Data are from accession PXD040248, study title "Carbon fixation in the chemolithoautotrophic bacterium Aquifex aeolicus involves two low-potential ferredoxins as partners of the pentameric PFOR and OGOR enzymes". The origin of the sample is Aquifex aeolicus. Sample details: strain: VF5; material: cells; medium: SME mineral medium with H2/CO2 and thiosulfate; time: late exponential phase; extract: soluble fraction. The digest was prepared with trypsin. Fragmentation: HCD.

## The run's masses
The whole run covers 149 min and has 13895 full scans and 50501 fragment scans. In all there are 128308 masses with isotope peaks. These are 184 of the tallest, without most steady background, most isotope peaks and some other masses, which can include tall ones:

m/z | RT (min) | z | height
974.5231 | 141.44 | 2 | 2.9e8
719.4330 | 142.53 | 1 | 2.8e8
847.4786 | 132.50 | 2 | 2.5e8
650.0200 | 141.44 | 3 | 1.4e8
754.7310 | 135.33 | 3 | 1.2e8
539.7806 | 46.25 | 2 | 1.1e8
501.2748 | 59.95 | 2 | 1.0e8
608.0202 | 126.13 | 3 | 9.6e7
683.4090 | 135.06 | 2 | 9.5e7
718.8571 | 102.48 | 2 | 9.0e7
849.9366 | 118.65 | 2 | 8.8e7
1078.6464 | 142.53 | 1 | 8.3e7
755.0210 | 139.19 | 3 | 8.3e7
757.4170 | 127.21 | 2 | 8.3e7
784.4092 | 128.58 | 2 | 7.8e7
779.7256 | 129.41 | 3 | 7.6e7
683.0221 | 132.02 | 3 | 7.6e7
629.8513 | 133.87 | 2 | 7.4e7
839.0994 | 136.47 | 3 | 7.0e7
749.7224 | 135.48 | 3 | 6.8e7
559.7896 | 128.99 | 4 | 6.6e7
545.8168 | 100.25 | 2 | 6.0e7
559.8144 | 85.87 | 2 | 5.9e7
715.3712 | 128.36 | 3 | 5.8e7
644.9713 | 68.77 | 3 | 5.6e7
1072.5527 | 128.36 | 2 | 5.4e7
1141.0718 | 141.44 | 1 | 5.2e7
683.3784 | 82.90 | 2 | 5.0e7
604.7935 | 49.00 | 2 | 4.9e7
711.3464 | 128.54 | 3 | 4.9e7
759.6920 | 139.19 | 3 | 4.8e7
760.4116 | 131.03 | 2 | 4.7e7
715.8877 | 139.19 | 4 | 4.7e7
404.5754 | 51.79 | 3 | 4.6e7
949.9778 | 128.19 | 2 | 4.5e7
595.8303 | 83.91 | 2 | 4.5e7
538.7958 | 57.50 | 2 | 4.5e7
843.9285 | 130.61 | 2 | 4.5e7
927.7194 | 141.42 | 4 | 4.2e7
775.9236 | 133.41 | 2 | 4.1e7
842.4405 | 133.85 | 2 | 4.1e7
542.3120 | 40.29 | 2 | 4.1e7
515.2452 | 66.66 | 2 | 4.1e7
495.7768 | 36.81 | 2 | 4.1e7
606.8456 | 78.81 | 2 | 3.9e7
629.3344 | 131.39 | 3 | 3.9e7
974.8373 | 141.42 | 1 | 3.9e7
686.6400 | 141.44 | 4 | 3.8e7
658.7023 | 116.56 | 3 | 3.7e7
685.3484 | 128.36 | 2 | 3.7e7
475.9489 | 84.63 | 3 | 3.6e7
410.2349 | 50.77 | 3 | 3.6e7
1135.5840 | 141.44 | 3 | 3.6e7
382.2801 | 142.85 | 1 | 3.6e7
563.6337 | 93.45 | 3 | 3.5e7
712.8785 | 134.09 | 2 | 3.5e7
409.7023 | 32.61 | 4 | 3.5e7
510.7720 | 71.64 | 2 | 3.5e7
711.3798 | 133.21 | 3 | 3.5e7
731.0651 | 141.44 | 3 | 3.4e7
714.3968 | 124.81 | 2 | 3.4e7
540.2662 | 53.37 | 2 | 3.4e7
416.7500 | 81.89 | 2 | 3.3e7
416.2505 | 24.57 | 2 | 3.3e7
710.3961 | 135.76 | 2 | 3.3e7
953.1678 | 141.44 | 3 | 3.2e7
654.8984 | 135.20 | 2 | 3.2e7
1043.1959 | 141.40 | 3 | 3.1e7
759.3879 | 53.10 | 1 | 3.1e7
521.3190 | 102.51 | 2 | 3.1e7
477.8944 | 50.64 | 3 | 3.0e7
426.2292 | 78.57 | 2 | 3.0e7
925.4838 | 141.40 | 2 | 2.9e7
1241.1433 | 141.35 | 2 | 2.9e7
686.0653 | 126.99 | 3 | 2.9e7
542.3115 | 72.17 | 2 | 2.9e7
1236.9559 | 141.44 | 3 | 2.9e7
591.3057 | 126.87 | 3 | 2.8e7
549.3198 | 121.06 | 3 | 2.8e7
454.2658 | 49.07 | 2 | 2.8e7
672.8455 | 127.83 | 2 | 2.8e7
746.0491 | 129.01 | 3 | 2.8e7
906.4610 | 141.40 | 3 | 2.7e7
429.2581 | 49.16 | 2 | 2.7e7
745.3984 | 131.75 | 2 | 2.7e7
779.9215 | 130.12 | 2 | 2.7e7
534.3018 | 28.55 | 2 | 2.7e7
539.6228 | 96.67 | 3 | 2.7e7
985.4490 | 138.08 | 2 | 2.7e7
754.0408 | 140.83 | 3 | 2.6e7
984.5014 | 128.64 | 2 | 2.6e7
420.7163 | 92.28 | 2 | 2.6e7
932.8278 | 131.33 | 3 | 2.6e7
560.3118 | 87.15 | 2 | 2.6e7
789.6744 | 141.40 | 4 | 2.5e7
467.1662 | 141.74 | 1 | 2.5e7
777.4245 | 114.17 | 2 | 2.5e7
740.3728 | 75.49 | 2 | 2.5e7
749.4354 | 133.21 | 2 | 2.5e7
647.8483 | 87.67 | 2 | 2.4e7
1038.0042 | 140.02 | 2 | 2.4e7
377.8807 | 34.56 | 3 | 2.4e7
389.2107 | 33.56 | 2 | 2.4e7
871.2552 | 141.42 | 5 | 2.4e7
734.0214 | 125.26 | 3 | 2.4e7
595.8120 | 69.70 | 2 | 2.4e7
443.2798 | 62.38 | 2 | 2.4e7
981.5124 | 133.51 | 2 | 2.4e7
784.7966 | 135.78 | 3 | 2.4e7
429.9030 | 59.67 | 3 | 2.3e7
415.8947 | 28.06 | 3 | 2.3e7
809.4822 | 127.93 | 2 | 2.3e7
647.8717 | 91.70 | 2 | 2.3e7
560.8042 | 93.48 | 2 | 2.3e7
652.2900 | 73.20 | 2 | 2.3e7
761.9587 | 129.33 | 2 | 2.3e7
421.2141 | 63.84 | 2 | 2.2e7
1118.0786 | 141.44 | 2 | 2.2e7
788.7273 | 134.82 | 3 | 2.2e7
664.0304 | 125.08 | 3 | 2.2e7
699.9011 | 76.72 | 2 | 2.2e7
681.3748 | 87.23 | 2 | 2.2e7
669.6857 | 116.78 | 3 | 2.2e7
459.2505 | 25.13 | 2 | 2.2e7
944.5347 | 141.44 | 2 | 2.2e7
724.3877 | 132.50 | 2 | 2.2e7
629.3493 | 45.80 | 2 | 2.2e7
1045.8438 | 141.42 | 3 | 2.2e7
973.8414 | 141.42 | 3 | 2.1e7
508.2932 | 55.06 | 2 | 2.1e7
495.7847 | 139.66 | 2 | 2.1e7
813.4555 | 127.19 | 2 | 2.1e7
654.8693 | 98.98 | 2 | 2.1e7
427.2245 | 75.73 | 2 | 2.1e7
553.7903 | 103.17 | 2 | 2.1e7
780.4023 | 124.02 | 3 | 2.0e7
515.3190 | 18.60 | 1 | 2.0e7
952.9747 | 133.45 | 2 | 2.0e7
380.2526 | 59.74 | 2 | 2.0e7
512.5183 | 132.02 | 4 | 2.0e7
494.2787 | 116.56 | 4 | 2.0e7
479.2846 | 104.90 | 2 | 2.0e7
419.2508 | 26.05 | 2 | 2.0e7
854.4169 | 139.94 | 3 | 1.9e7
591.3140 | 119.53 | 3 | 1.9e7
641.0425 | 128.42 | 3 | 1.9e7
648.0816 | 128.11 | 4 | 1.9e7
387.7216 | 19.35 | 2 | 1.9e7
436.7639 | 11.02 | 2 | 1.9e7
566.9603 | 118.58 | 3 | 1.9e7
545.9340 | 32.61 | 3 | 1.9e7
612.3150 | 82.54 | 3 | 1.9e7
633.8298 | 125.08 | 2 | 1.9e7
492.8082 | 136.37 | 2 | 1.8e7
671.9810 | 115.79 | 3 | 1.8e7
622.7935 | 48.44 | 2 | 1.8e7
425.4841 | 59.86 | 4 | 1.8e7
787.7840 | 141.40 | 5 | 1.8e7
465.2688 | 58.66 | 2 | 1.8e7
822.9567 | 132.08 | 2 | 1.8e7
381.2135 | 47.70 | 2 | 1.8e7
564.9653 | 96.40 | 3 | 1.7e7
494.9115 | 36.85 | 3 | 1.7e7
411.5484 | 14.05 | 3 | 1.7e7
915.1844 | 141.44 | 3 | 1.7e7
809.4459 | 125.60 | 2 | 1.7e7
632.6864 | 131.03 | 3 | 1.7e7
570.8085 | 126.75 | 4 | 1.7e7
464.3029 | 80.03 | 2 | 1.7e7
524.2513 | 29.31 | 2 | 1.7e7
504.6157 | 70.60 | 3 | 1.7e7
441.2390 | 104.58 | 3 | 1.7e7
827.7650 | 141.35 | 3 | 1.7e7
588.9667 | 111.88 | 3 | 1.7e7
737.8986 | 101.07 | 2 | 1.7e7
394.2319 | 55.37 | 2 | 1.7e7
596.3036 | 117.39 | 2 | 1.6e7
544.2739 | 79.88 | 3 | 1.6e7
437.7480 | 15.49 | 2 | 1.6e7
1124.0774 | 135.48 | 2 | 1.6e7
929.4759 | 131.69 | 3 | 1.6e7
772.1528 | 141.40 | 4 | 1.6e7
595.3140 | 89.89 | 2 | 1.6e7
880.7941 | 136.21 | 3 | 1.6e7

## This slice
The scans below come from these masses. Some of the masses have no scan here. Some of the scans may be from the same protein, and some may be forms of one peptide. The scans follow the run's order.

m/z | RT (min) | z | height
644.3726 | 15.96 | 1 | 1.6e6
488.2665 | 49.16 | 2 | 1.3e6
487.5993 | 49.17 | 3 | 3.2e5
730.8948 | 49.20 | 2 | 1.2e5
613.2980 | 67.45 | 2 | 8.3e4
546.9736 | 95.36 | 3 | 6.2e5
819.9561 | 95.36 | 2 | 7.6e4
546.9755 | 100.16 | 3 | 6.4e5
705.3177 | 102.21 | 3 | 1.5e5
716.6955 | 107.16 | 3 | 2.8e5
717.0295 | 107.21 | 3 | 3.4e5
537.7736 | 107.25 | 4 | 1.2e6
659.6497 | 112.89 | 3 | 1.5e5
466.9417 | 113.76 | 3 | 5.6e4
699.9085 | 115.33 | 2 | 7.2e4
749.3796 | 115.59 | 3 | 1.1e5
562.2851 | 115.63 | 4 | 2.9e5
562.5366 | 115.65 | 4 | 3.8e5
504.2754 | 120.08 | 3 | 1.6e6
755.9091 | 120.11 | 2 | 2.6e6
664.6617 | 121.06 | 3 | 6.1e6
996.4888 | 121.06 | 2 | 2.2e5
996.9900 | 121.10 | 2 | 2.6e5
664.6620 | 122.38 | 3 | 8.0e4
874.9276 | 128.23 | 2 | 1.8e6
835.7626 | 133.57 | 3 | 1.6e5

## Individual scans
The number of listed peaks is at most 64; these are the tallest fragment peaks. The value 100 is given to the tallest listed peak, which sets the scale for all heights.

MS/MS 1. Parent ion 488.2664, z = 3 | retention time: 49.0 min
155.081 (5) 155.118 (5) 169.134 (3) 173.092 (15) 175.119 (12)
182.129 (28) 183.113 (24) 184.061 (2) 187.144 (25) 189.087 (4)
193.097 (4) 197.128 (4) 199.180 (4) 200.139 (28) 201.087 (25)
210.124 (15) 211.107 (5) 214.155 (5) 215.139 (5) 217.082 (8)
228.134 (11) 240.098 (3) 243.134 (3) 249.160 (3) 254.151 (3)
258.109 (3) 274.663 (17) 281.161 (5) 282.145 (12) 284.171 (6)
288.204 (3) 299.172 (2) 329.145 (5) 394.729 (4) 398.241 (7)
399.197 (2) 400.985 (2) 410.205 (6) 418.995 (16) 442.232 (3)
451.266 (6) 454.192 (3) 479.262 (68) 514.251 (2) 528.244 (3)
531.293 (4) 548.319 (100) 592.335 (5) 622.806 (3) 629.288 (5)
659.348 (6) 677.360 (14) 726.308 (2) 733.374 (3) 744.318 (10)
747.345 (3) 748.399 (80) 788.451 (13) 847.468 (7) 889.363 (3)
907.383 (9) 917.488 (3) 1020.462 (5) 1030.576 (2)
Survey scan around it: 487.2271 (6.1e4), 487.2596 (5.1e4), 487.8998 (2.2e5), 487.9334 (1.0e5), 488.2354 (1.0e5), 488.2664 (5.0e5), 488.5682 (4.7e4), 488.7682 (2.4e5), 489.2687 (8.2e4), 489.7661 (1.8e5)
Peak labels:
y5+ 592.335
y7+ +PV 788.451
y7++ 394.729
y8+ +E 917.488
y9+ +I 1030.576
b2+ +TI 215.139
b2-H2O+ 197.128
a2+ 187.144
Suggested sequence: TISEIEPVTTDKK via the M+2 peak 0.55
Source protein: GTP-binding protein (aq_1844, O67698), if the peptide is right

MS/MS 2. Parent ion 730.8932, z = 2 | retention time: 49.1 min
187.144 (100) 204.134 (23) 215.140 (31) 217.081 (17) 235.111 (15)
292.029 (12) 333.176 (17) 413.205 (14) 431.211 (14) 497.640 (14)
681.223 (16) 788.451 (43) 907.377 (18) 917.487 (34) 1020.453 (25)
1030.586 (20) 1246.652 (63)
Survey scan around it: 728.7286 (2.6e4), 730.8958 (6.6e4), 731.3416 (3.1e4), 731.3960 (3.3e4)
Peak labels:
y7+ 788.451
y8+ +E 917.487
y9+ +I 1030.586
y11+ +SE 1246.652
b2+ +TI 215.140
b4+ +SE 431.211
b4-H2O+ 413.205
a2+ 187.144
internal-SE 217.081
Suggested sequence: TISEIEPVTTDKK 0.90
Source protein: GTP-binding protein (aq_1844, O67698)

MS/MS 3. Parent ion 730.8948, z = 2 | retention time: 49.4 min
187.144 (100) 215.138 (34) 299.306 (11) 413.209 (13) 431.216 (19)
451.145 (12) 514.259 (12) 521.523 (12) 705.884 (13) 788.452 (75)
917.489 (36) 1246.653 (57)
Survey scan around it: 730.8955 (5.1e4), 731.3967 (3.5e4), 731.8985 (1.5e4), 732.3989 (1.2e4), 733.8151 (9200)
The same precursor as scan 2 and at about the same time. The peaks in common include that scan's b2+, b4+, y7+, y8+ and y11+.
Peak labels:
y7+ 788.452
y8+ +E 917.489
y11+ +SEI 1246.653
b2+ +TI 215.138
b4+ +SE 431.216
b4-H2O+ 413.209
a2+ 187.144
Suggested sequence: TISEIEPVTTDKK 0.90
Source protein: GTP-binding protein (aq_1844, O67698)

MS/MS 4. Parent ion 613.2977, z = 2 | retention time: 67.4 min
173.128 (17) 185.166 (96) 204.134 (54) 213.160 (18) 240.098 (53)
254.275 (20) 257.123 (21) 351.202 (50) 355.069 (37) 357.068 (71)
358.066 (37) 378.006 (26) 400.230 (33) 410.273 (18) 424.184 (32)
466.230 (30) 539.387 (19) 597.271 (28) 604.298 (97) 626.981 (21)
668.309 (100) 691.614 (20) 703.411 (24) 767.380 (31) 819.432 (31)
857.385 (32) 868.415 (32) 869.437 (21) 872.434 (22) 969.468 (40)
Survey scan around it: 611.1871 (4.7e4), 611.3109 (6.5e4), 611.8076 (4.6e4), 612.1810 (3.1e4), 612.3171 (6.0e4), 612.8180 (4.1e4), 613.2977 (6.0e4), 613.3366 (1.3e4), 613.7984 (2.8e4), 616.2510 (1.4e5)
Peak labels:
y2+ +GK 204.134
y3+ +F 351.202
y4+ +D 466.230
y5+ +M 597.271
y6+ +A 668.309
y7+ +V 767.380
y8+ +T 868.415
y9+ +T 969.468
b2+ +QQ 257.123
b2-NH3+ 240.098
b8-H2O+ 857.385
p-H2O++ 604.298
Suggested sequence: QQTTVAMDFGK 0.99
Source protein: GTP-binding protein (aq_1844, O67698)

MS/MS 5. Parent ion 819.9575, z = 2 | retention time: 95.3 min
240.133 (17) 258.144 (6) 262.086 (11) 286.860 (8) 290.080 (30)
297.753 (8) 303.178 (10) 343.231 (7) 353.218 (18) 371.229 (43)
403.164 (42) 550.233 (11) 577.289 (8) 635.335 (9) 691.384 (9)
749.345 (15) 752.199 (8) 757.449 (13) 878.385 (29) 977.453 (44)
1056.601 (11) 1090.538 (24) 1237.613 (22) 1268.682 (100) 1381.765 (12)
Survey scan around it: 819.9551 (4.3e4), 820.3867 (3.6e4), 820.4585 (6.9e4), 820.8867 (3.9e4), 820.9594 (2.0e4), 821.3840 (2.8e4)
Peak labels:
y2+ +QR 303.178
y6+ 757.449
y9+ +AEV 1056.601
y11+ +PD 1268.682
y12+ +I 1381.765
y12++ 691.384
b2+ +KE 258.144
b3+ +I 371.229
b2-H2O+ 240.133
b3-H2O+ 353.218
a3+ 343.231
Suggested sequence: KEIPDAEVVLIEQR 0.90
Source protein: Flavocytochrome C sulfide dehydrogenase (dhsU, O66598)
Likely interfering peptide: C[Carbamidomethyl]EIFLVEGDSAGGSAK, charge 2, m/z 820.38; its peaks: b2+ 290.080, b3+ 403.164, b4+ 550.233, y7+ 577.289, y9+ 749.345, y10+ 878.385, y11+ 977.453, y12+ 1090.538

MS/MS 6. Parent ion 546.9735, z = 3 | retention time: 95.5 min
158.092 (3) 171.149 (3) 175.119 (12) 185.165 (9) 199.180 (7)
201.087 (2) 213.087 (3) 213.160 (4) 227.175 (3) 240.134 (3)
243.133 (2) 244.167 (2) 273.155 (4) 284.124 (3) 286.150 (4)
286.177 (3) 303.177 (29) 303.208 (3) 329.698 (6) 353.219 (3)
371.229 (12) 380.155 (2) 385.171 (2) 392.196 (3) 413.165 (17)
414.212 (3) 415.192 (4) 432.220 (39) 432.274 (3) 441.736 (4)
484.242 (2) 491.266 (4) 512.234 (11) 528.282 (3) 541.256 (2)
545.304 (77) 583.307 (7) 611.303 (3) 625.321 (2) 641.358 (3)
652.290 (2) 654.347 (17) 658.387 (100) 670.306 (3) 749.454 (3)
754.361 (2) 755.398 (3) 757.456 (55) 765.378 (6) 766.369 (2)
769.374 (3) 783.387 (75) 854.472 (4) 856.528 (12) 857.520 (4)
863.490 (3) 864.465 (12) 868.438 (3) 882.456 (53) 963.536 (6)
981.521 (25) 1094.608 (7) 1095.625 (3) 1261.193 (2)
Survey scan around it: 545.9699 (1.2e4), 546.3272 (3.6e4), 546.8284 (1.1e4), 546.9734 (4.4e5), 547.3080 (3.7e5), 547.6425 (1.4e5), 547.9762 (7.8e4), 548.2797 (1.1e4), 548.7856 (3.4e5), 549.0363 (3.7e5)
The same neutral mass as scan 5, at another charge and at about the same time. The peaks in common include that scan's b3+, y2+ and y6+.
Peak labels:
y1+ +R 175.119
y2+ +Q 303.177
y3+ +E 432.220
y4+ +I 545.304
y4++ 273.155
y5+ +L 658.387
y5++ 329.698
y6+ +V 757.456
y7+ +V 856.528
b3+ +KEI 371.229
b5+ +PD 583.307
b6+ +A 654.347
b7+ +E 783.387
b7++ 392.196
b8+ +V 882.456
b8++ 441.736
b9+ +V 981.521
b9++ 491.266
b10+ +L 1094.608
y1-NH3+ 158.092
y2-NH3+ 286.150
y3-H2O+ 414.212
y3-NH3+ 415.192
y4-NH3+ 528.282
y5-NH3+ 641.358
b2-H2O+ 240.134
b3-H2O+ 353.219
b7-H2O+ 765.378
internal-VL-CO 185.165
internal-LI-CO 199.180
internal-AE 201.087
internal-PD 213.087
internal-VL 213.160
internal-LI 227.175
internal-EI 243.133
internal-PDA 284.124
internal-PDAE 413.165
internal-PDAEV 512.234
internal-PDAEVV 611.303
Suggested sequence: KEIPDAEVVLIEQR 0.99
Source protein: Flavocytochrome C sulfide dehydrogenase (dhsU, O66598)

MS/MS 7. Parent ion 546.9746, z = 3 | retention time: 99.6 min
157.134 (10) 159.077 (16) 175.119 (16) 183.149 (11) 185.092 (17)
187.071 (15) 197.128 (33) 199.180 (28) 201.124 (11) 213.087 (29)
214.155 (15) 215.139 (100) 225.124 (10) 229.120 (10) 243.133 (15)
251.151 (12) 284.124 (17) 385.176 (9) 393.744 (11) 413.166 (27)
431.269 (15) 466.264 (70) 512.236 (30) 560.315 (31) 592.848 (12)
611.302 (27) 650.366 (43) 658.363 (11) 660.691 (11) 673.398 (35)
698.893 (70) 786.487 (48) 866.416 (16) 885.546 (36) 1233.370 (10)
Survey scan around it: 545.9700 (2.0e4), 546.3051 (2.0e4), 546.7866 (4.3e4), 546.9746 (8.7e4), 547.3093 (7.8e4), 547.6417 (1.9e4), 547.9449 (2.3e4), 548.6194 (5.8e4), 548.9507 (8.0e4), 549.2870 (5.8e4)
Peak labels:
y3+ +QRK 431.269
y4+ +E 560.315
y5+ +I 673.398
y6+ +L 786.487
y6++ 393.744
y7+ +V 885.546
y10++ +AEV 592.848
y11++ +D 650.366
y12++ +P 698.893
y12+++ 466.264
b2+ +EI 243.133
b2-H2O+ 225.124
a2+ 215.139
internal-DA-CO 159.077
internal-PD-CO 185.092
internal-DA 187.071
internal-EV-CO 201.124
internal-PD 213.087
internal-EV 229.120
internal-PDA 284.124
internal-PDAE 413.166
internal-PDAEV 512.236
internal-PDAEVV 611.302
Suggested sequence: EIPDAEVVLIEQRK 0.99
Source protein: Flavocytochrome C sulfide dehydrogenase (dhsU, O66598)

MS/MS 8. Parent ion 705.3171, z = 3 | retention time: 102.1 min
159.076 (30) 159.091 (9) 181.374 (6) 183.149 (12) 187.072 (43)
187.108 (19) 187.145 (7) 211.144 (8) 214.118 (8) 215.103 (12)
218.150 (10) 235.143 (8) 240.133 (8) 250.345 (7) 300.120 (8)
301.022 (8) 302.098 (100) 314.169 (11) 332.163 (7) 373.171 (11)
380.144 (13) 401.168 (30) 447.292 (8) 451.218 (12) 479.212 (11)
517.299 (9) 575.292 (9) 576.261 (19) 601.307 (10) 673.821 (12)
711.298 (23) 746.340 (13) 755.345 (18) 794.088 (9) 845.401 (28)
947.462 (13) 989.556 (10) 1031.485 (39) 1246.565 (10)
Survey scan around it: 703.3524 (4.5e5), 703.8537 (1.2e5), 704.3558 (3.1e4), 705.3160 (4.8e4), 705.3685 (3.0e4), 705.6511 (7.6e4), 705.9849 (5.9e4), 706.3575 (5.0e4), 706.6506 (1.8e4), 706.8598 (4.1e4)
Peak labels: no assignments
Suggested sequence: no reliable match

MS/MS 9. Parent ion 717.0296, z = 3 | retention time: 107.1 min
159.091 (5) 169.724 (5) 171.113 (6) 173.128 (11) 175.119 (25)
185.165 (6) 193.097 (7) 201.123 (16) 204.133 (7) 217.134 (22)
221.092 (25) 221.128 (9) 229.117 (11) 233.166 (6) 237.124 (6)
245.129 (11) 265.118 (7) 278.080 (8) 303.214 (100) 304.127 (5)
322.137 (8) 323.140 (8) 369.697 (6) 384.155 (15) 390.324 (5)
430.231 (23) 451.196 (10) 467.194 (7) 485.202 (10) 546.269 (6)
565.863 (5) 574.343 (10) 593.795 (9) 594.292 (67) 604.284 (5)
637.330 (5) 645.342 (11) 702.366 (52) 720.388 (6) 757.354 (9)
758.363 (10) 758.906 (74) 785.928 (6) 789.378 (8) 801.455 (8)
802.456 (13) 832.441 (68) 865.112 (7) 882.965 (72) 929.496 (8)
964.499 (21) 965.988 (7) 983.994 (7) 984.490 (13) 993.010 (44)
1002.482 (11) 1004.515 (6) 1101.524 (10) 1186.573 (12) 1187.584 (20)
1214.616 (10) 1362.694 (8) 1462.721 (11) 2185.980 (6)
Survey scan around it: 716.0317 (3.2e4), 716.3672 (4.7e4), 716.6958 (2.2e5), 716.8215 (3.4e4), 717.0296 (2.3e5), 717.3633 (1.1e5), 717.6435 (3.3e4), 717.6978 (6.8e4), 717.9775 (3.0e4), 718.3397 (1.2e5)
Peak labels:
y1+ +R 175.119
y2+ +K 303.214
y4+ +RD 574.343
y6+ +ID 802.456
y11++ 645.342
y12++ +N 702.366
y13++ +I 758.906
y14++ +F 832.441
y15++ +T 882.965
y16++ +Y 964.499
y17++ +G 993.010
b2+ +YG 221.092
b3+ +Y 384.155
b4+ +T 485.202
y17-H2O++ 983.994
y17-NH3++ 984.490
b4-H2O+ 467.194
a2+ 193.097
internal-TV-CO 173.128
internal-TV 201.123
internal-DI 229.117
internal-YT-CO 237.124
internal-YT 265.118
internal-GYT-H2O 304.127
internal-GYT 322.137
Suggested sequence: YGYTFINATVTDIDRDKR via the M+1 peak 0.99
Source protein: Flavocytochrome C sulfide dehydrogenase (dhsU, O66598)

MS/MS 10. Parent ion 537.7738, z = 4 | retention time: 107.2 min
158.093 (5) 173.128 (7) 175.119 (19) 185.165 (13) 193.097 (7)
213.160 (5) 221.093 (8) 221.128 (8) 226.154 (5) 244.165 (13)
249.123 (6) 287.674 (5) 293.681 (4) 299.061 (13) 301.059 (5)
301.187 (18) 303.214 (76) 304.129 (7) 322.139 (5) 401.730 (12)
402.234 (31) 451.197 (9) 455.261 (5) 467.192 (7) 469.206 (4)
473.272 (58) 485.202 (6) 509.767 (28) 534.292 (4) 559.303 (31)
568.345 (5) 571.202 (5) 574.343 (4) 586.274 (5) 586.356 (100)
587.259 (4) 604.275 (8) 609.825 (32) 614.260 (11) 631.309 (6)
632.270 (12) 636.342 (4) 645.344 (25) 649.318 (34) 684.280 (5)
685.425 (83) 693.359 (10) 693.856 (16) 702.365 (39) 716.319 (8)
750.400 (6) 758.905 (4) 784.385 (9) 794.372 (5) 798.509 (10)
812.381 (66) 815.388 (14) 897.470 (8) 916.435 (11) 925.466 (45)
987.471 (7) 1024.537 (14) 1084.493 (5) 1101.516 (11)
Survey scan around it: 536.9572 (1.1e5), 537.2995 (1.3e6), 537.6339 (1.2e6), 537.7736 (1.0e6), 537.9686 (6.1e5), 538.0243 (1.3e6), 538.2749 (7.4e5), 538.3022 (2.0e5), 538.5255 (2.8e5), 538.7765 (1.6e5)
Peak labels:
y1+ +R 175.119
y2+ +K 303.214
y4+ +RD 574.343
y4++ 287.674
y6++ +ID 401.730
y8++ +TD 509.767
y9++ +V 559.303
y10++ +T 609.825
y11++ +A 645.344
y12++ +N 702.365
y13++ +I 758.905
b2+ +YG 221.093
b4+ +YT 485.202
b5+ +F 632.270
y1-NH3+ 158.093
y11-H2O++ 636.342
y12-H2O++ 693.359
y12-NH3++ 693.856
y13-NH3++ 750.400
b4-H2O+ 467.192
b5-H2O+ 614.260
a2+ 193.097
a5+ 604.275
internal-GYT-H2O 304.129
internal-GYT 322.139
internal-GYTF 469.206
Suggested sequence: YGYTFINATVTDIDRDKR 0.99
Source protein: Flavocytochrome C sulfide dehydrogenase (dhsU, O66598)
Likely interfering peptide: KIEYDYLVIATGPK, charge 3, m/z 537.30; its peaks: y2+ 244.165, y3+ 301.187, y4+ 402.234, y5+ 473.272, b4+ 534.292, y6+ 586.356, b5+ 649.318, y7+ 685.425, y8+ 798.509, b6+ 812.381, b7+ 925.466, b8+ 1024.537

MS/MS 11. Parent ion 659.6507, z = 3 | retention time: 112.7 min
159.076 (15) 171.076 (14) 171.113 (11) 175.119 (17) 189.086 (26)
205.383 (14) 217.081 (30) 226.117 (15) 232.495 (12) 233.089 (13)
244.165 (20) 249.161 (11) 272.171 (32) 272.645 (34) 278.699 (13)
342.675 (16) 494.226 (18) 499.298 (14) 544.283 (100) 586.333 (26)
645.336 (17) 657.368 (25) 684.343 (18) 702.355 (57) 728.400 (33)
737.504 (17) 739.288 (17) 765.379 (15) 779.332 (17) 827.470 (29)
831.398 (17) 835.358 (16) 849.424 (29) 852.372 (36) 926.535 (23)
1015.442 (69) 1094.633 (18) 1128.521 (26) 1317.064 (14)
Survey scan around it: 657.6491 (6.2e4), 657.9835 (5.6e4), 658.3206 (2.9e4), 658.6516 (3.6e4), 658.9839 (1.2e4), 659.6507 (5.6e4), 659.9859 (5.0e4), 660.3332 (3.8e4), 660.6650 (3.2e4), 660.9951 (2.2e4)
Peak labels:
y1+ +R 175.119
y5+ 544.283
y5++ 272.645
y6+ +T 645.336
y7+ +G 702.355
y8+ +F 849.424
y12++ 684.343
b6+ 739.288
b7+ +L 852.372
b8+ +Y 1015.442
b9+ +L 1128.521
y7-H2O++ 342.675
internal-GT 159.076
Suggested sequence: IDDEHELYLFGTPGQSR 0.99
Source protein: GTP-binding protein (aq_1844, O67698)

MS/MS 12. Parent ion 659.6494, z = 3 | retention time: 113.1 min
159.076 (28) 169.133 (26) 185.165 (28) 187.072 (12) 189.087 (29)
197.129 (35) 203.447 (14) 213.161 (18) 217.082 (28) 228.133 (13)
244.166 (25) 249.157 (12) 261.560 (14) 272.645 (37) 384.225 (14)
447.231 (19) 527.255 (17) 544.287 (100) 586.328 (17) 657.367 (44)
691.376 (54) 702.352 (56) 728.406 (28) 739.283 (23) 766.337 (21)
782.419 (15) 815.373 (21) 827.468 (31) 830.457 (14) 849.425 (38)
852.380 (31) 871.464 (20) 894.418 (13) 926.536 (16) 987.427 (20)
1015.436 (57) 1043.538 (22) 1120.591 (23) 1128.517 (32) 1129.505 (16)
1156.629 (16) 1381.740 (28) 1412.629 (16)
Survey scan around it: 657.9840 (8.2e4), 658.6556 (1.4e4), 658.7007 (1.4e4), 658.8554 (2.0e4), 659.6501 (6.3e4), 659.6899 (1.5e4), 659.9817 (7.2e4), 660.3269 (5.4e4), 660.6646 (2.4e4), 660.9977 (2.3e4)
Same precursor as scan 11 and at about the same time. The peaks in common include that scan's b6+, b7+, b8+, b9+, y5+, y5++, y7+ and y8+.
Peak labels:
y4+ 447.231
y5+ +P 544.287
y5++ 272.645
y7+ +GT 702.352
y8+ +F 849.425
b6+ 739.283
b7+ +L 852.380
b8+ +Y 1015.436
b9+ +L 1128.517
y5-NH3+ 527.255
Suggested sequence: IDDEHELYLFGTPGQSR 0.90
Source protein: GTP-binding protein (aq_1844, O67698)

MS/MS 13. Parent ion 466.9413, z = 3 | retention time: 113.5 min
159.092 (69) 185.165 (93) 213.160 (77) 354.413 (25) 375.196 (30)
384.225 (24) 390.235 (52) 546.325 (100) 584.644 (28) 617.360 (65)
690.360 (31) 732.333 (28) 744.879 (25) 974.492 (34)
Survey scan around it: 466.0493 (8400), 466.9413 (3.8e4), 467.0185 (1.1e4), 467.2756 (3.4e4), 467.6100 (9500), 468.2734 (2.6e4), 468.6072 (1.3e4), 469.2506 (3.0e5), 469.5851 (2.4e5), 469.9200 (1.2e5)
Peak labels:
y4+ 390.235
y6+ +GV 546.325
y7+ +A 617.360
b2+ +IV 213.160
a2+ 185.165
immonium W 159.092
Suggested sequence: IVIVGGGWAGVTAAK 0.90
Source protein: Flavocytochrome C sulfide dehydrogenase (dhsU, O66598)

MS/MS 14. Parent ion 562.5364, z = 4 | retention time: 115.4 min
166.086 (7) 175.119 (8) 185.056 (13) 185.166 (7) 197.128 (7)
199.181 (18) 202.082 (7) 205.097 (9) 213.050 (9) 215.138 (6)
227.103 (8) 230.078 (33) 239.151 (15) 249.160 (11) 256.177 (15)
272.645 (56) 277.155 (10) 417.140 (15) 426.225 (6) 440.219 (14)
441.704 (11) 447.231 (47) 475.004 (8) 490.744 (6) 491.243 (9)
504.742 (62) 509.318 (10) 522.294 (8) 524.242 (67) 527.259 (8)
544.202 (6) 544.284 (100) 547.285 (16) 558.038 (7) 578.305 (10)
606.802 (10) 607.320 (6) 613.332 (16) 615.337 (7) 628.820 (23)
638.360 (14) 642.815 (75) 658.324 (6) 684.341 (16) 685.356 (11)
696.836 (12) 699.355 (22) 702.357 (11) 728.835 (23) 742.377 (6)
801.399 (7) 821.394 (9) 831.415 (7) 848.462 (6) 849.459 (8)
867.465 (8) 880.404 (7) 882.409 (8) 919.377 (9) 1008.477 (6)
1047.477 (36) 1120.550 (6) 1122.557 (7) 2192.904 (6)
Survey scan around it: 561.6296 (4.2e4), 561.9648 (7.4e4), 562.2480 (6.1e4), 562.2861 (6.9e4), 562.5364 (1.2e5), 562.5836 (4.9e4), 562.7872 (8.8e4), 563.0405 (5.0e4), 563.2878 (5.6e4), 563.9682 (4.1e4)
Peak labels:
y1+ +R 175.119
y4+ +GQS 447.231
y5+ +P 544.284
y5++ 272.645
y7+ +GT 702.357
y12++ 684.341
b5+ 613.332
b6+ +E 742.377
b7++ +H 440.219
b8+ +E 1008.477
b8++ 504.742
b10++ +LY 642.815
b11++ +L 699.355
b13++ +FG 801.399
y5-NH3+ 527.259
y8-H2O+ 831.415
p-NH3++++ 558.038
internal-FG 205.097
internal-LY-CO 249.160
internal-LY 277.155
Suggested sequence: IRIDDEHELYLFGTPGQSR via the M+1 peak 0.99
Source protein: GTP-binding protein (aq_1844, O67698)

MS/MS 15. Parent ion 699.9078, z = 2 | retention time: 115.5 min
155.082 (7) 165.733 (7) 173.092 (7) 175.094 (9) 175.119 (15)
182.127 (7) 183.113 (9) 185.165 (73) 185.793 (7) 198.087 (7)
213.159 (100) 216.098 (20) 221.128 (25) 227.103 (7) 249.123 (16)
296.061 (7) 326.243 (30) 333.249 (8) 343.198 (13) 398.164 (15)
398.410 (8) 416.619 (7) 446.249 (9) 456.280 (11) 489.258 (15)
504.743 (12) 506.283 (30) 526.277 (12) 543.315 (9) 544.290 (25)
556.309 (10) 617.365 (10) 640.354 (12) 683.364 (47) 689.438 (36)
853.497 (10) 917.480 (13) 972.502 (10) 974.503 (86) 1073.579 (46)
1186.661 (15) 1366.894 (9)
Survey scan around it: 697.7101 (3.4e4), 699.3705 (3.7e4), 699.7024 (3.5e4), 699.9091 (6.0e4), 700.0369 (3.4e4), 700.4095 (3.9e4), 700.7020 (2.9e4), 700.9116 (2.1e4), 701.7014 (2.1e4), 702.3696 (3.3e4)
Peak labels:
y7+ 617.365
y10+ +GGW 917.480
y11+ +G 974.503
y12+ +V 1073.579
y13+ +I 1186.661
b2+ +IV 213.159
b3+ +I 326.243
b9+ 853.497
a2+ 185.165
internal-TA-H2O 155.082
internal-TA 173.092
internal-VTAA 343.198
Suggested sequence: IVIVGGGWAGVTAAK 0.90
Source protein: Flavocytochrome C sulfide dehydrogenase (dhsU, O66598)

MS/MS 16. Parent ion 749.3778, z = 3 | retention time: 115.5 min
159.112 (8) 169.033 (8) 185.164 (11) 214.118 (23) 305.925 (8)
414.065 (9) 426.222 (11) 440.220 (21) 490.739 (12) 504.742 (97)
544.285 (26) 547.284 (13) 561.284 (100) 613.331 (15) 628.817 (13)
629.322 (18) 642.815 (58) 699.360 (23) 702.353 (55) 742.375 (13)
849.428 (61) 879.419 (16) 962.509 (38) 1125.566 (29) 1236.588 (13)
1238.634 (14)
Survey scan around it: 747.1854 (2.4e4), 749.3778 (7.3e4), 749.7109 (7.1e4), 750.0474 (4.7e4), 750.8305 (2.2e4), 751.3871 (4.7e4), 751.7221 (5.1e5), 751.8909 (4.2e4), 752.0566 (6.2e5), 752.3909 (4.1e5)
Against scan 11, this peptide measures about 269.18 Da heavier. Shared peaks include that scan's y5+, y7+ and y8+.
Peak labels:
y5+ 544.285
y7+ +GT 702.353
y8+ +F 849.428
y9+ +L 962.509
y10+ +Y 1125.566
b5+ 613.331
b6+ +E 742.375
b7++ +H 440.220
b8++ +E 504.742
b9++ +L 561.284
b10++ +Y 642.815
b11++ +L 699.360
Suggested sequence: IRIDDEHELYLFGTPGQSR 0.99
Source protein: GTP-binding protein (aq_1844, O67698)

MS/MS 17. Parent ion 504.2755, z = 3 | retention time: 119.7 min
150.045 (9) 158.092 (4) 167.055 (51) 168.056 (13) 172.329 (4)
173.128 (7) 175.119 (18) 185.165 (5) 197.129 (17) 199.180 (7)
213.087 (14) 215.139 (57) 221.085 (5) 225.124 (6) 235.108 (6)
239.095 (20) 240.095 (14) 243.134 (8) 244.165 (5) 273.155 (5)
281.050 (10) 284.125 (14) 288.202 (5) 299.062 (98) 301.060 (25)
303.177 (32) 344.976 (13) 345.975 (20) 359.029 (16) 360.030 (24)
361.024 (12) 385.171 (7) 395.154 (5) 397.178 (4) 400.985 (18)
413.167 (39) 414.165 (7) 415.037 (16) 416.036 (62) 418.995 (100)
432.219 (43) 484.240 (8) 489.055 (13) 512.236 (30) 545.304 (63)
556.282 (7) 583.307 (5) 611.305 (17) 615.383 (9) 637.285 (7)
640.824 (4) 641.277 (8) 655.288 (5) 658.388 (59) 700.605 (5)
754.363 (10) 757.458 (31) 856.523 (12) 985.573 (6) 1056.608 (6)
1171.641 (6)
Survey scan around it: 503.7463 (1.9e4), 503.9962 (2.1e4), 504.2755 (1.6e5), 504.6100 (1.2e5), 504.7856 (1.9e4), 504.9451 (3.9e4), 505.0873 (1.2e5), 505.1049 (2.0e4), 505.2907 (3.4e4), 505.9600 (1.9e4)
Relative to scan 6, this peptide measures about 128.09 Da lighter. Shared peaks include that scan's y1+, y2+, y3+, y4+, y4++, y5+, y6+ and y7+. Moved by the same mass: that scan's b3+ to 243.134 (b2+ here), b7+ to 655.288 (b6+ here), b8+ to 754.363 (b7+ here).
Peak labels:
y1+ +R 175.119
y2+ +Q 303.177
y3+ +E 432.219
y4+ +I 545.304
y4++ 273.155
y5+ +L 658.388
y6+ +V 757.458
y7+ +V 856.523
y8+ +E 985.573
y9+ +A 1056.608
y10+ +D 1171.641
b2+ +EI 243.134
b6+ 655.288
b7+ +V 754.363
y1-NH3+ 158.092
b2-H2O+ 225.124
b6-H2O+ 637.285
a2+ 215.139
internal-PDA 284.125
internal-PDAE 413.167
internal-PDAEV 512.236
internal-PDAEVV 611.305
Suggested sequence: EIPDAEVVLIEQR 0.99
Source protein: Flavocytochrome C sulfide dehydrogenase (dhsU, O66598)

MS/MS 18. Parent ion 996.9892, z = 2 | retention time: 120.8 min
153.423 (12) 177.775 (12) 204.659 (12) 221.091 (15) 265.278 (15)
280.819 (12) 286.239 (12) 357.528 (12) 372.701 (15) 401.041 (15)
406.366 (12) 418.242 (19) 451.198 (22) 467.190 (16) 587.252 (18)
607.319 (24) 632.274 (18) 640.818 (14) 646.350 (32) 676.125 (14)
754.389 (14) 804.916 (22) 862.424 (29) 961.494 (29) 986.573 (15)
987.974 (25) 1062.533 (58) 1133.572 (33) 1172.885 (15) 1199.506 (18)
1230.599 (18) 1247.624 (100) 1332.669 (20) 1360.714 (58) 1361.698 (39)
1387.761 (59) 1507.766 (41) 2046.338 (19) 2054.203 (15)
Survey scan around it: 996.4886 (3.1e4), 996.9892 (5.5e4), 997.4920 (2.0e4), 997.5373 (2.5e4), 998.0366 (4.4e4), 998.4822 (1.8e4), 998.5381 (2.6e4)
Peak labels:
y3+ +RDK 418.242
y5+ +ID 646.350
y7+ +TD 862.424
y8+ +V 961.494
y9+ +T 1062.533
y10+ +A 1133.572
y11+ +N 1247.624
y12+ +I 1360.714
y13+ +F 1507.766
y13++ 754.389
y14++ +T 804.916
b2+ +YG 221.091
b5+ +YTF 632.274
y11-NH3+ 1230.599
b4-H2O+ 467.190
p-NH3++ 987.974
Suggested sequence: YGYTFINATVTDIDRDK via the M+1 peak 0.99
Source protein: Flavocytochrome C sulfide dehydrogenase (dhsU, O66598)

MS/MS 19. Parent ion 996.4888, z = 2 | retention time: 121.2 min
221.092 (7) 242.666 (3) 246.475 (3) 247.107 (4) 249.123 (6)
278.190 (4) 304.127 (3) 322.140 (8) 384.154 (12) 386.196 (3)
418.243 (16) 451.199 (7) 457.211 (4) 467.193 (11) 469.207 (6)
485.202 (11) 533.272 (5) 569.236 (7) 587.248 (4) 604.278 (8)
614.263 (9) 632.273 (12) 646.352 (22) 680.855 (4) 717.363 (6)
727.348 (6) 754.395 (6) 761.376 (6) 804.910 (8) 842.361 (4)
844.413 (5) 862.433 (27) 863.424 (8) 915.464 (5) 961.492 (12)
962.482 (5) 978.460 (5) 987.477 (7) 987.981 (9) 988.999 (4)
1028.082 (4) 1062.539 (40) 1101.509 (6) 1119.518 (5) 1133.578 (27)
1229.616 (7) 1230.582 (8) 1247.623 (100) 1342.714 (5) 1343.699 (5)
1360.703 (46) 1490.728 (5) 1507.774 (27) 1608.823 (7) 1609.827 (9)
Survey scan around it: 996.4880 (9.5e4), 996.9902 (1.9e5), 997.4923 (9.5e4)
Relative to scan 10, the neutral mass is about 156.10 Da lighter. Shared peaks include scan 10's b2+, b4+ and b5+. Shifted by that mass, divided by the ion's charge: scan 10's y4+ to 418.243 (y3+ here), y13++ to 680.855 (y12++ here).
Peak labels:
y3+ +RDK 418.243
y4+ +D 533.272
y5+ +I 646.352
y6+ +D 761.376
y7+ +T 862.433
y8+ +V 961.492
y9+ +T 1062.539
y10+ +A 1133.578
y11+ +N 1247.623
y12+ +I 1360.703
y12++ 680.855
y13+ +F 1507.774
y13++ 754.395
y14+ +T 1608.823
y14++ 804.910
b2+ +YG 221.092
b3+ +Y 384.154
b4+ +T 485.202
b5+ +F 632.273
y7-H2O+ 844.413
y11-H2O+ 1229.616
y11-NH3+ 1230.582
b4-H2O+ 467.193
b5-H2O+ 614.263
b6-H2O+ 727.348
a4+ 457.211
a5+ 604.278
p-H2O++ 987.477
p-NH3++ 987.981
internal-TF 249.123
internal-GYT-H2O 304.127
internal-GYT 322.140
internal-GYTF 469.207
y14+ 13C 1609.827
Suggested sequence: YGYTFINATVTDIDRDK 0.99
Source protein: Flavocytochrome C sulfide dehydrogenase (dhsU, O66598)

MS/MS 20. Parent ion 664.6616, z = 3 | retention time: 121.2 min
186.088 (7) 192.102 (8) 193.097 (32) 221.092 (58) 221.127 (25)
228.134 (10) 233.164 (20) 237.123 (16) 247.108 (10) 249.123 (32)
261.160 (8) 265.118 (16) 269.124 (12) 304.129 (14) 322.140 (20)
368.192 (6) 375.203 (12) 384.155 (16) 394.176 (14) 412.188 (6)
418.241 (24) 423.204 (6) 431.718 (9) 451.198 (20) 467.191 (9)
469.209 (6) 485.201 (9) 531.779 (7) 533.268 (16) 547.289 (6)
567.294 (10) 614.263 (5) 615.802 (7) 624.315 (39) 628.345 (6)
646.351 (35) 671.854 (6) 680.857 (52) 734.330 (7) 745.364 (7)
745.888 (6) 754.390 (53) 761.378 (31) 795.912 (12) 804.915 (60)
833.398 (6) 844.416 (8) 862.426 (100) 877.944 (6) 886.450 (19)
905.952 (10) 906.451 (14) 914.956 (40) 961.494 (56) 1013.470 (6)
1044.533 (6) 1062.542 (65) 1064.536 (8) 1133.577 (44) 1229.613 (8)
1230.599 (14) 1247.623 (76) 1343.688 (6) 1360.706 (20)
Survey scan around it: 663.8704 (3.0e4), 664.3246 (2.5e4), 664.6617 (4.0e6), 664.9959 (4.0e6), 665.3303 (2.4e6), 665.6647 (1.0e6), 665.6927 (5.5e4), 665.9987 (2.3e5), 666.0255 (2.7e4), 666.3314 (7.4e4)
The same neutral mass as scan 19, in a different charge state and at about the same time. Recurring here: scan 19's y8+, y9+, y10+, y11+, y12+, y12++, y13++ and y14++.
Peak labels:
y3+ +RDK 418.241
y4+ +D 533.268
y5+ +I 646.351
y6+ +D 761.378
y7+ +T 862.426
y7++ 431.718
y8+ +V 961.494
y9+ +T 1062.542
y9++ 531.779
y10+ +A 1133.577
y10++ 567.294
y11+ +N 1247.623
y11++ 624.315
y12+ +I 1360.706
y12++ 680.857
y13++ +F 754.390
y14++ +T 804.915
y15++ +Y 886.450
y16++ +G 914.956
b2+ +YG 221.092
b3+ +Y 384.155
b4+ +T 485.201
y5-H2O+ 628.345
y7-H2O+ 844.416
y7-NH3++ 423.204
y9-H2O+ 1044.533
y11-H2O+ 1229.613
y11-NH3+ 1230.599
y11-NH3++ 615.802
y12-NH3+ 1343.688
y12-H2O++ 671.854
y14-H2O++ 795.912
y16-H2O++ 905.952
y16-NH3++ 906.451
b4-H2O+ 467.191
b5-H2O+ 614.263
b9-H2O+ 1013.470
a2+ 193.097
internal-NA 186.088
internal-TF-CO 221.127
internal-IN 228.134
internal-FI-CO 233.164
internal-YT-CO 237.123
internal-YT-H2O 247.108
internal-TF 249.123
internal-FI 261.160
internal-YT 265.118
internal-GYT-H2O 304.129
internal-GYT 322.140
internal-FIN 375.203
internal-YTF-H2O 394.176
internal-YTF 412.188
internal-GYTF 469.209
Suggested sequence: YGYTFINATVTDIDRDK 0.99
Source protein: Flavocytochrome C sulfide dehydrogenase (dhsU, O66598)

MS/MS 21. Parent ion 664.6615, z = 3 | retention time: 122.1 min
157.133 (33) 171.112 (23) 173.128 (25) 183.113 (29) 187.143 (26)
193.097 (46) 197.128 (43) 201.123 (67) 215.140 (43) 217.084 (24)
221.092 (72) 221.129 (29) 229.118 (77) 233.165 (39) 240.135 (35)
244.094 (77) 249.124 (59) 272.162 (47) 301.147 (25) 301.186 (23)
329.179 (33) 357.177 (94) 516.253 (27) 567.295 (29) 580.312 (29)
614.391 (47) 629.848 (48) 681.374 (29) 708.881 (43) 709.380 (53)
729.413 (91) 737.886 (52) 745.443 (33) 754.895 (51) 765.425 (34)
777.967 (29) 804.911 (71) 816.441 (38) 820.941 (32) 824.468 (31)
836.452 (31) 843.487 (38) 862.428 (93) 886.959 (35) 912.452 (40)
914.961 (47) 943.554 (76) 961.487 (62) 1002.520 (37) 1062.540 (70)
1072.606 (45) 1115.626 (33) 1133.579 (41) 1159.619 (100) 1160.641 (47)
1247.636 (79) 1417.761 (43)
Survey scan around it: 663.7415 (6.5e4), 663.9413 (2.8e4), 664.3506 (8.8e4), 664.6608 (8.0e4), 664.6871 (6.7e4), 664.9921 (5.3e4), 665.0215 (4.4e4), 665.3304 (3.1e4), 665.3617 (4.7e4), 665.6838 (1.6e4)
Same precursor as scan 20. Shared peaks include that scan's y7+, y8+, y9+, y10+, y10++, y11+, y14++ and y16++.
Peak labels:
y7+ 862.428
y8+ +V 961.487
y9+ +T 1062.540
y10+ +A 1133.579
y10++ 567.295
y11+ +N 1247.636
y14++ +TFI 804.911
y16++ +GY 914.961
b2+ +YG 221.092
a2+ 193.097
internal-ATV 272.162
Suggested sequence: YGYTFINATVTDIDRDK 0.99
Source protein: Flavocytochrome C sulfide dehydrogenase (dhsU, O66598)

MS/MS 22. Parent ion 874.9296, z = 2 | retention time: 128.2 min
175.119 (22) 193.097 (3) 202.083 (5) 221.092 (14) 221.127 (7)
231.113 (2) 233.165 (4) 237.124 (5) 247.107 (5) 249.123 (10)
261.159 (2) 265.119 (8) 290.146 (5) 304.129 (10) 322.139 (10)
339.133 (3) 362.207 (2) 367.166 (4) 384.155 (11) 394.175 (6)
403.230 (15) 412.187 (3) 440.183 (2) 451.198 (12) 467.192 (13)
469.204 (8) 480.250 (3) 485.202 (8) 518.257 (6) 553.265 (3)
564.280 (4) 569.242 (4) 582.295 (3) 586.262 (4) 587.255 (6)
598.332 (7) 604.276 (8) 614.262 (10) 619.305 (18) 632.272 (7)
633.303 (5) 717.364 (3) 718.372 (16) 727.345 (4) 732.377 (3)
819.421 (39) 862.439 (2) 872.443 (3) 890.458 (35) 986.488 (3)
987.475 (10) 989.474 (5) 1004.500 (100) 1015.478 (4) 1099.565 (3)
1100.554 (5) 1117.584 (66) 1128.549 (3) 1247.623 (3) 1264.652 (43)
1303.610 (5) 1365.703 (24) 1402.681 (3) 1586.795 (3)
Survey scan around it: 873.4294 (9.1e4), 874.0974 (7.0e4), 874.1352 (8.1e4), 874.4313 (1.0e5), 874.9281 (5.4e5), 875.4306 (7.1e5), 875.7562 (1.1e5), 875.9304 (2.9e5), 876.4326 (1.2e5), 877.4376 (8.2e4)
Relative to scan 21, the neutral mass is about 243.12 Da lighter. Recurring here: scan 21's b2+. Shifted by that mass: scan 21's y7+ to 619.305 (y5+ here), y8+ to 718.372 (y6+ here), y9+ to 819.421 (y7+ here), y10+ to 890.458 (y8+ here), y11+ to 1004.500 (y9+ here).
Peak labels:
y1+ +R 175.119
y2+ +D 290.146
y3+ +I 403.230
y4+ +D 518.257
y5+ +T 619.305
y6+ +V 718.372
y7+ +T 819.421
y8+ +A 890.458
y9+ +N 1004.500
y10+ +I 1117.584
y11+ +F 1264.652
y12+ +T 1365.703
b2+ +YG 221.092
b3+ +Y 384.155
b4+ +T 485.202
b5+ +F 632.272
y8-H2O+ 872.443
y9-H2O+ 986.488
y9-NH3+ 987.475
y10-H2O+ 1099.565
y10-NH3+ 1100.554
y11-NH3+ 1247.623
b4-H2O+ 467.192
b5-H2O+ 614.262
b6-H2O+ 727.345
a2+ 193.097
a5+ 604.276
internal-TF-CO 221.127
internal-TF-H2O 231.113
internal-FI-CO 233.165
internal-YT-CO 237.124
internal-YT-H2O 247.107
internal-TF 249.123
internal-FI 261.159
internal-YT 265.119
internal-GYT-H2O 304.129
internal-GYT 322.139
internal-TFI 362.207
internal-YTF-H2O 394.175
internal-YTF 412.187
internal-GYTF 469.204
Suggested sequence: YGYTFINATVTDIDR 0.99
Source protein: Flavocytochrome C sulfide dehydrogenase (dhsU, O66598)

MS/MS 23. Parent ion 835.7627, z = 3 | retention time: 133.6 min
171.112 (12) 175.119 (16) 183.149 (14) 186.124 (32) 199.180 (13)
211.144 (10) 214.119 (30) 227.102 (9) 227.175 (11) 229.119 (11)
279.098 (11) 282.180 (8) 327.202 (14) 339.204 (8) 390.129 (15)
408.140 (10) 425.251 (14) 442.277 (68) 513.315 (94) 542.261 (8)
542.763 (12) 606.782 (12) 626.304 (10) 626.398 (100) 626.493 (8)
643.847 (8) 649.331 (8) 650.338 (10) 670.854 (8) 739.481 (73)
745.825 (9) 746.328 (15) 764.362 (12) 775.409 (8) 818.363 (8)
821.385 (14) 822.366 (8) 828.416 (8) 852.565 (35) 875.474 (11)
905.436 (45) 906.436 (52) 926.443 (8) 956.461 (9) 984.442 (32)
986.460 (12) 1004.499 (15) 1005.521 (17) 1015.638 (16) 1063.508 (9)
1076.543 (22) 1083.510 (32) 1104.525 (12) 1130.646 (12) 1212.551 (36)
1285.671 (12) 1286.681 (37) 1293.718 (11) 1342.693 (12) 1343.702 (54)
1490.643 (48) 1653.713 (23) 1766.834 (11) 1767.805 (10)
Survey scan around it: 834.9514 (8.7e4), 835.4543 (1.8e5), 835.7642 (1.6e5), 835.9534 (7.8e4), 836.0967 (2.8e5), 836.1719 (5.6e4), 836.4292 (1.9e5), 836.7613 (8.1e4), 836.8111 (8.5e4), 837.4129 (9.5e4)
Peak labels:
y1+ +R 175.119
y4+ +PGI 442.277
y5+ +A 513.315
y6+ +L 626.398
y7+ +I 739.481
y8+ +L 852.565
y9+ +Y 1015.638
y10+ +D 1130.646
y11+ +Y 1293.718
b5+ 649.331
b6+ +D 764.362
b7+ +G 821.385
b8+ +Y 984.442
b9+ +V 1083.510
b9++ 542.261
b10+ +E 1212.551
b10++ 606.782
b12+ +YD 1490.643
b12++ 745.825
b13+ +Y 1653.713
y4-NH3+ 425.251
internal-GI 171.112
internal-LI-CO 199.180
internal-LI 227.175
internal-VE 229.119
internal-YD 279.098
internal-LAP 282.180
internal-LAPG 339.204
internal-EYD-H2O 390.129
internal-EYD 408.140
b12++ 13C 746.328
Suggested sequence: RVYTEDGYVEYDYLILAPGIR 0.99
Source protein: Flavocytochrome C sulfide dehydrogenase (dhsU, O66598)
Likely interfering peptide: NVLGPIAVPDEIEFR, charge 2, m/z 834.95; its peaks: b2+ 214.119, b3+ 327.202, y7+ 905.436, y8+ 1004.499, y11+ 1285.671, y12+ 1342.693

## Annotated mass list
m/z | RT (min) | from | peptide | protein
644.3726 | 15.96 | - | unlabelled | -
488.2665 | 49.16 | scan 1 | TISEIEPVTTDKK via the M+2 peak (uncertain) | GTP-binding protein (O67698), if the peptide is right
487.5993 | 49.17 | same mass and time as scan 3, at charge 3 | TISEIEPVTTDKK | GTP-binding protein (O67698)
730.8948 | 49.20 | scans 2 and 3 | TISEIEPVTTDKK | GTP-binding protein (O67698)
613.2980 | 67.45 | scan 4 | QQTTVAMDFGK | GTP-binding protein (O67698)
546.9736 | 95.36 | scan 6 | KEIPDAEVVLIEQR | dhsU
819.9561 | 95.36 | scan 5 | KEIPDAEVVLIEQR | dhsU
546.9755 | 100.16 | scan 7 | EIPDAEVVLIEQRK | dhsU
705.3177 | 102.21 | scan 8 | unlabelled | -
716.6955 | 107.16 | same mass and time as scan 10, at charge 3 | YGYTFINATVTDIDRDKR | dhsU
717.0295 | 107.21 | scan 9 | YGYTFINATVTDIDRDKR via the M+1 peak | dhsU
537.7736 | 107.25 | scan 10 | YGYTFINATVTDIDRDKR | dhsU
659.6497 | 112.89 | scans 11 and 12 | IDDEHELYLFGTPGQSR | GTP-binding protein (O67698)
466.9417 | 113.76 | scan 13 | IVIVGGGWAGVTAAK | dhsU
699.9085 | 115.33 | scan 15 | IVIVGGGWAGVTAAK | dhsU
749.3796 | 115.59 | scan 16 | IRIDDEHELYLFGTPGQSR | GTP-binding protein (O67698)
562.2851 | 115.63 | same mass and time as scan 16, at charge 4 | IRIDDEHELYLFGTPGQSR | GTP-binding protein (O67698)
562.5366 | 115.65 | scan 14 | IRIDDEHELYLFGTPGQSR via the M+1 peak | GTP-binding protein (O67698)
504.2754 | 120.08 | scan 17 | EIPDAEVVLIEQR | dhsU
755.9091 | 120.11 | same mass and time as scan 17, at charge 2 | EIPDAEVVLIEQR | dhsU
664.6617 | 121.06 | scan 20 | YGYTFINATVTDIDRDK | dhsU
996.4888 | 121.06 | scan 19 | YGYTFINATVTDIDRDK | dhsU
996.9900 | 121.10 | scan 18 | YGYTFINATVTDIDRDK via the M+1 peak | dhsU
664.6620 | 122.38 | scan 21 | YGYTFINATVTDIDRDK | dhsU
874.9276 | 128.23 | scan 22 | YGYTFINATVTDIDR | dhsU
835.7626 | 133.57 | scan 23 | RVYTEDGYVEYDYLILAPGIR | dhsU

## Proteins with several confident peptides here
- Scans 2, 3, 4, 11, 12, 14 and 16: 4 peptides of GTP-binding protein (aq_1844, O67698). These scans cover residues 29-41 and 52-81 of its 186 residues. Scan 1 may belong here too.
- Scans 5, 6, 7, 9, 10, 13, 15, 17, 18, 19, 20, 21, 22 and 23: 8 peptides of Flavocytochrome C sulfide dehydrogenase (dhsU, O66598). These scans cover residues 45-59, 63-77 and 109-147 of its 436 residues.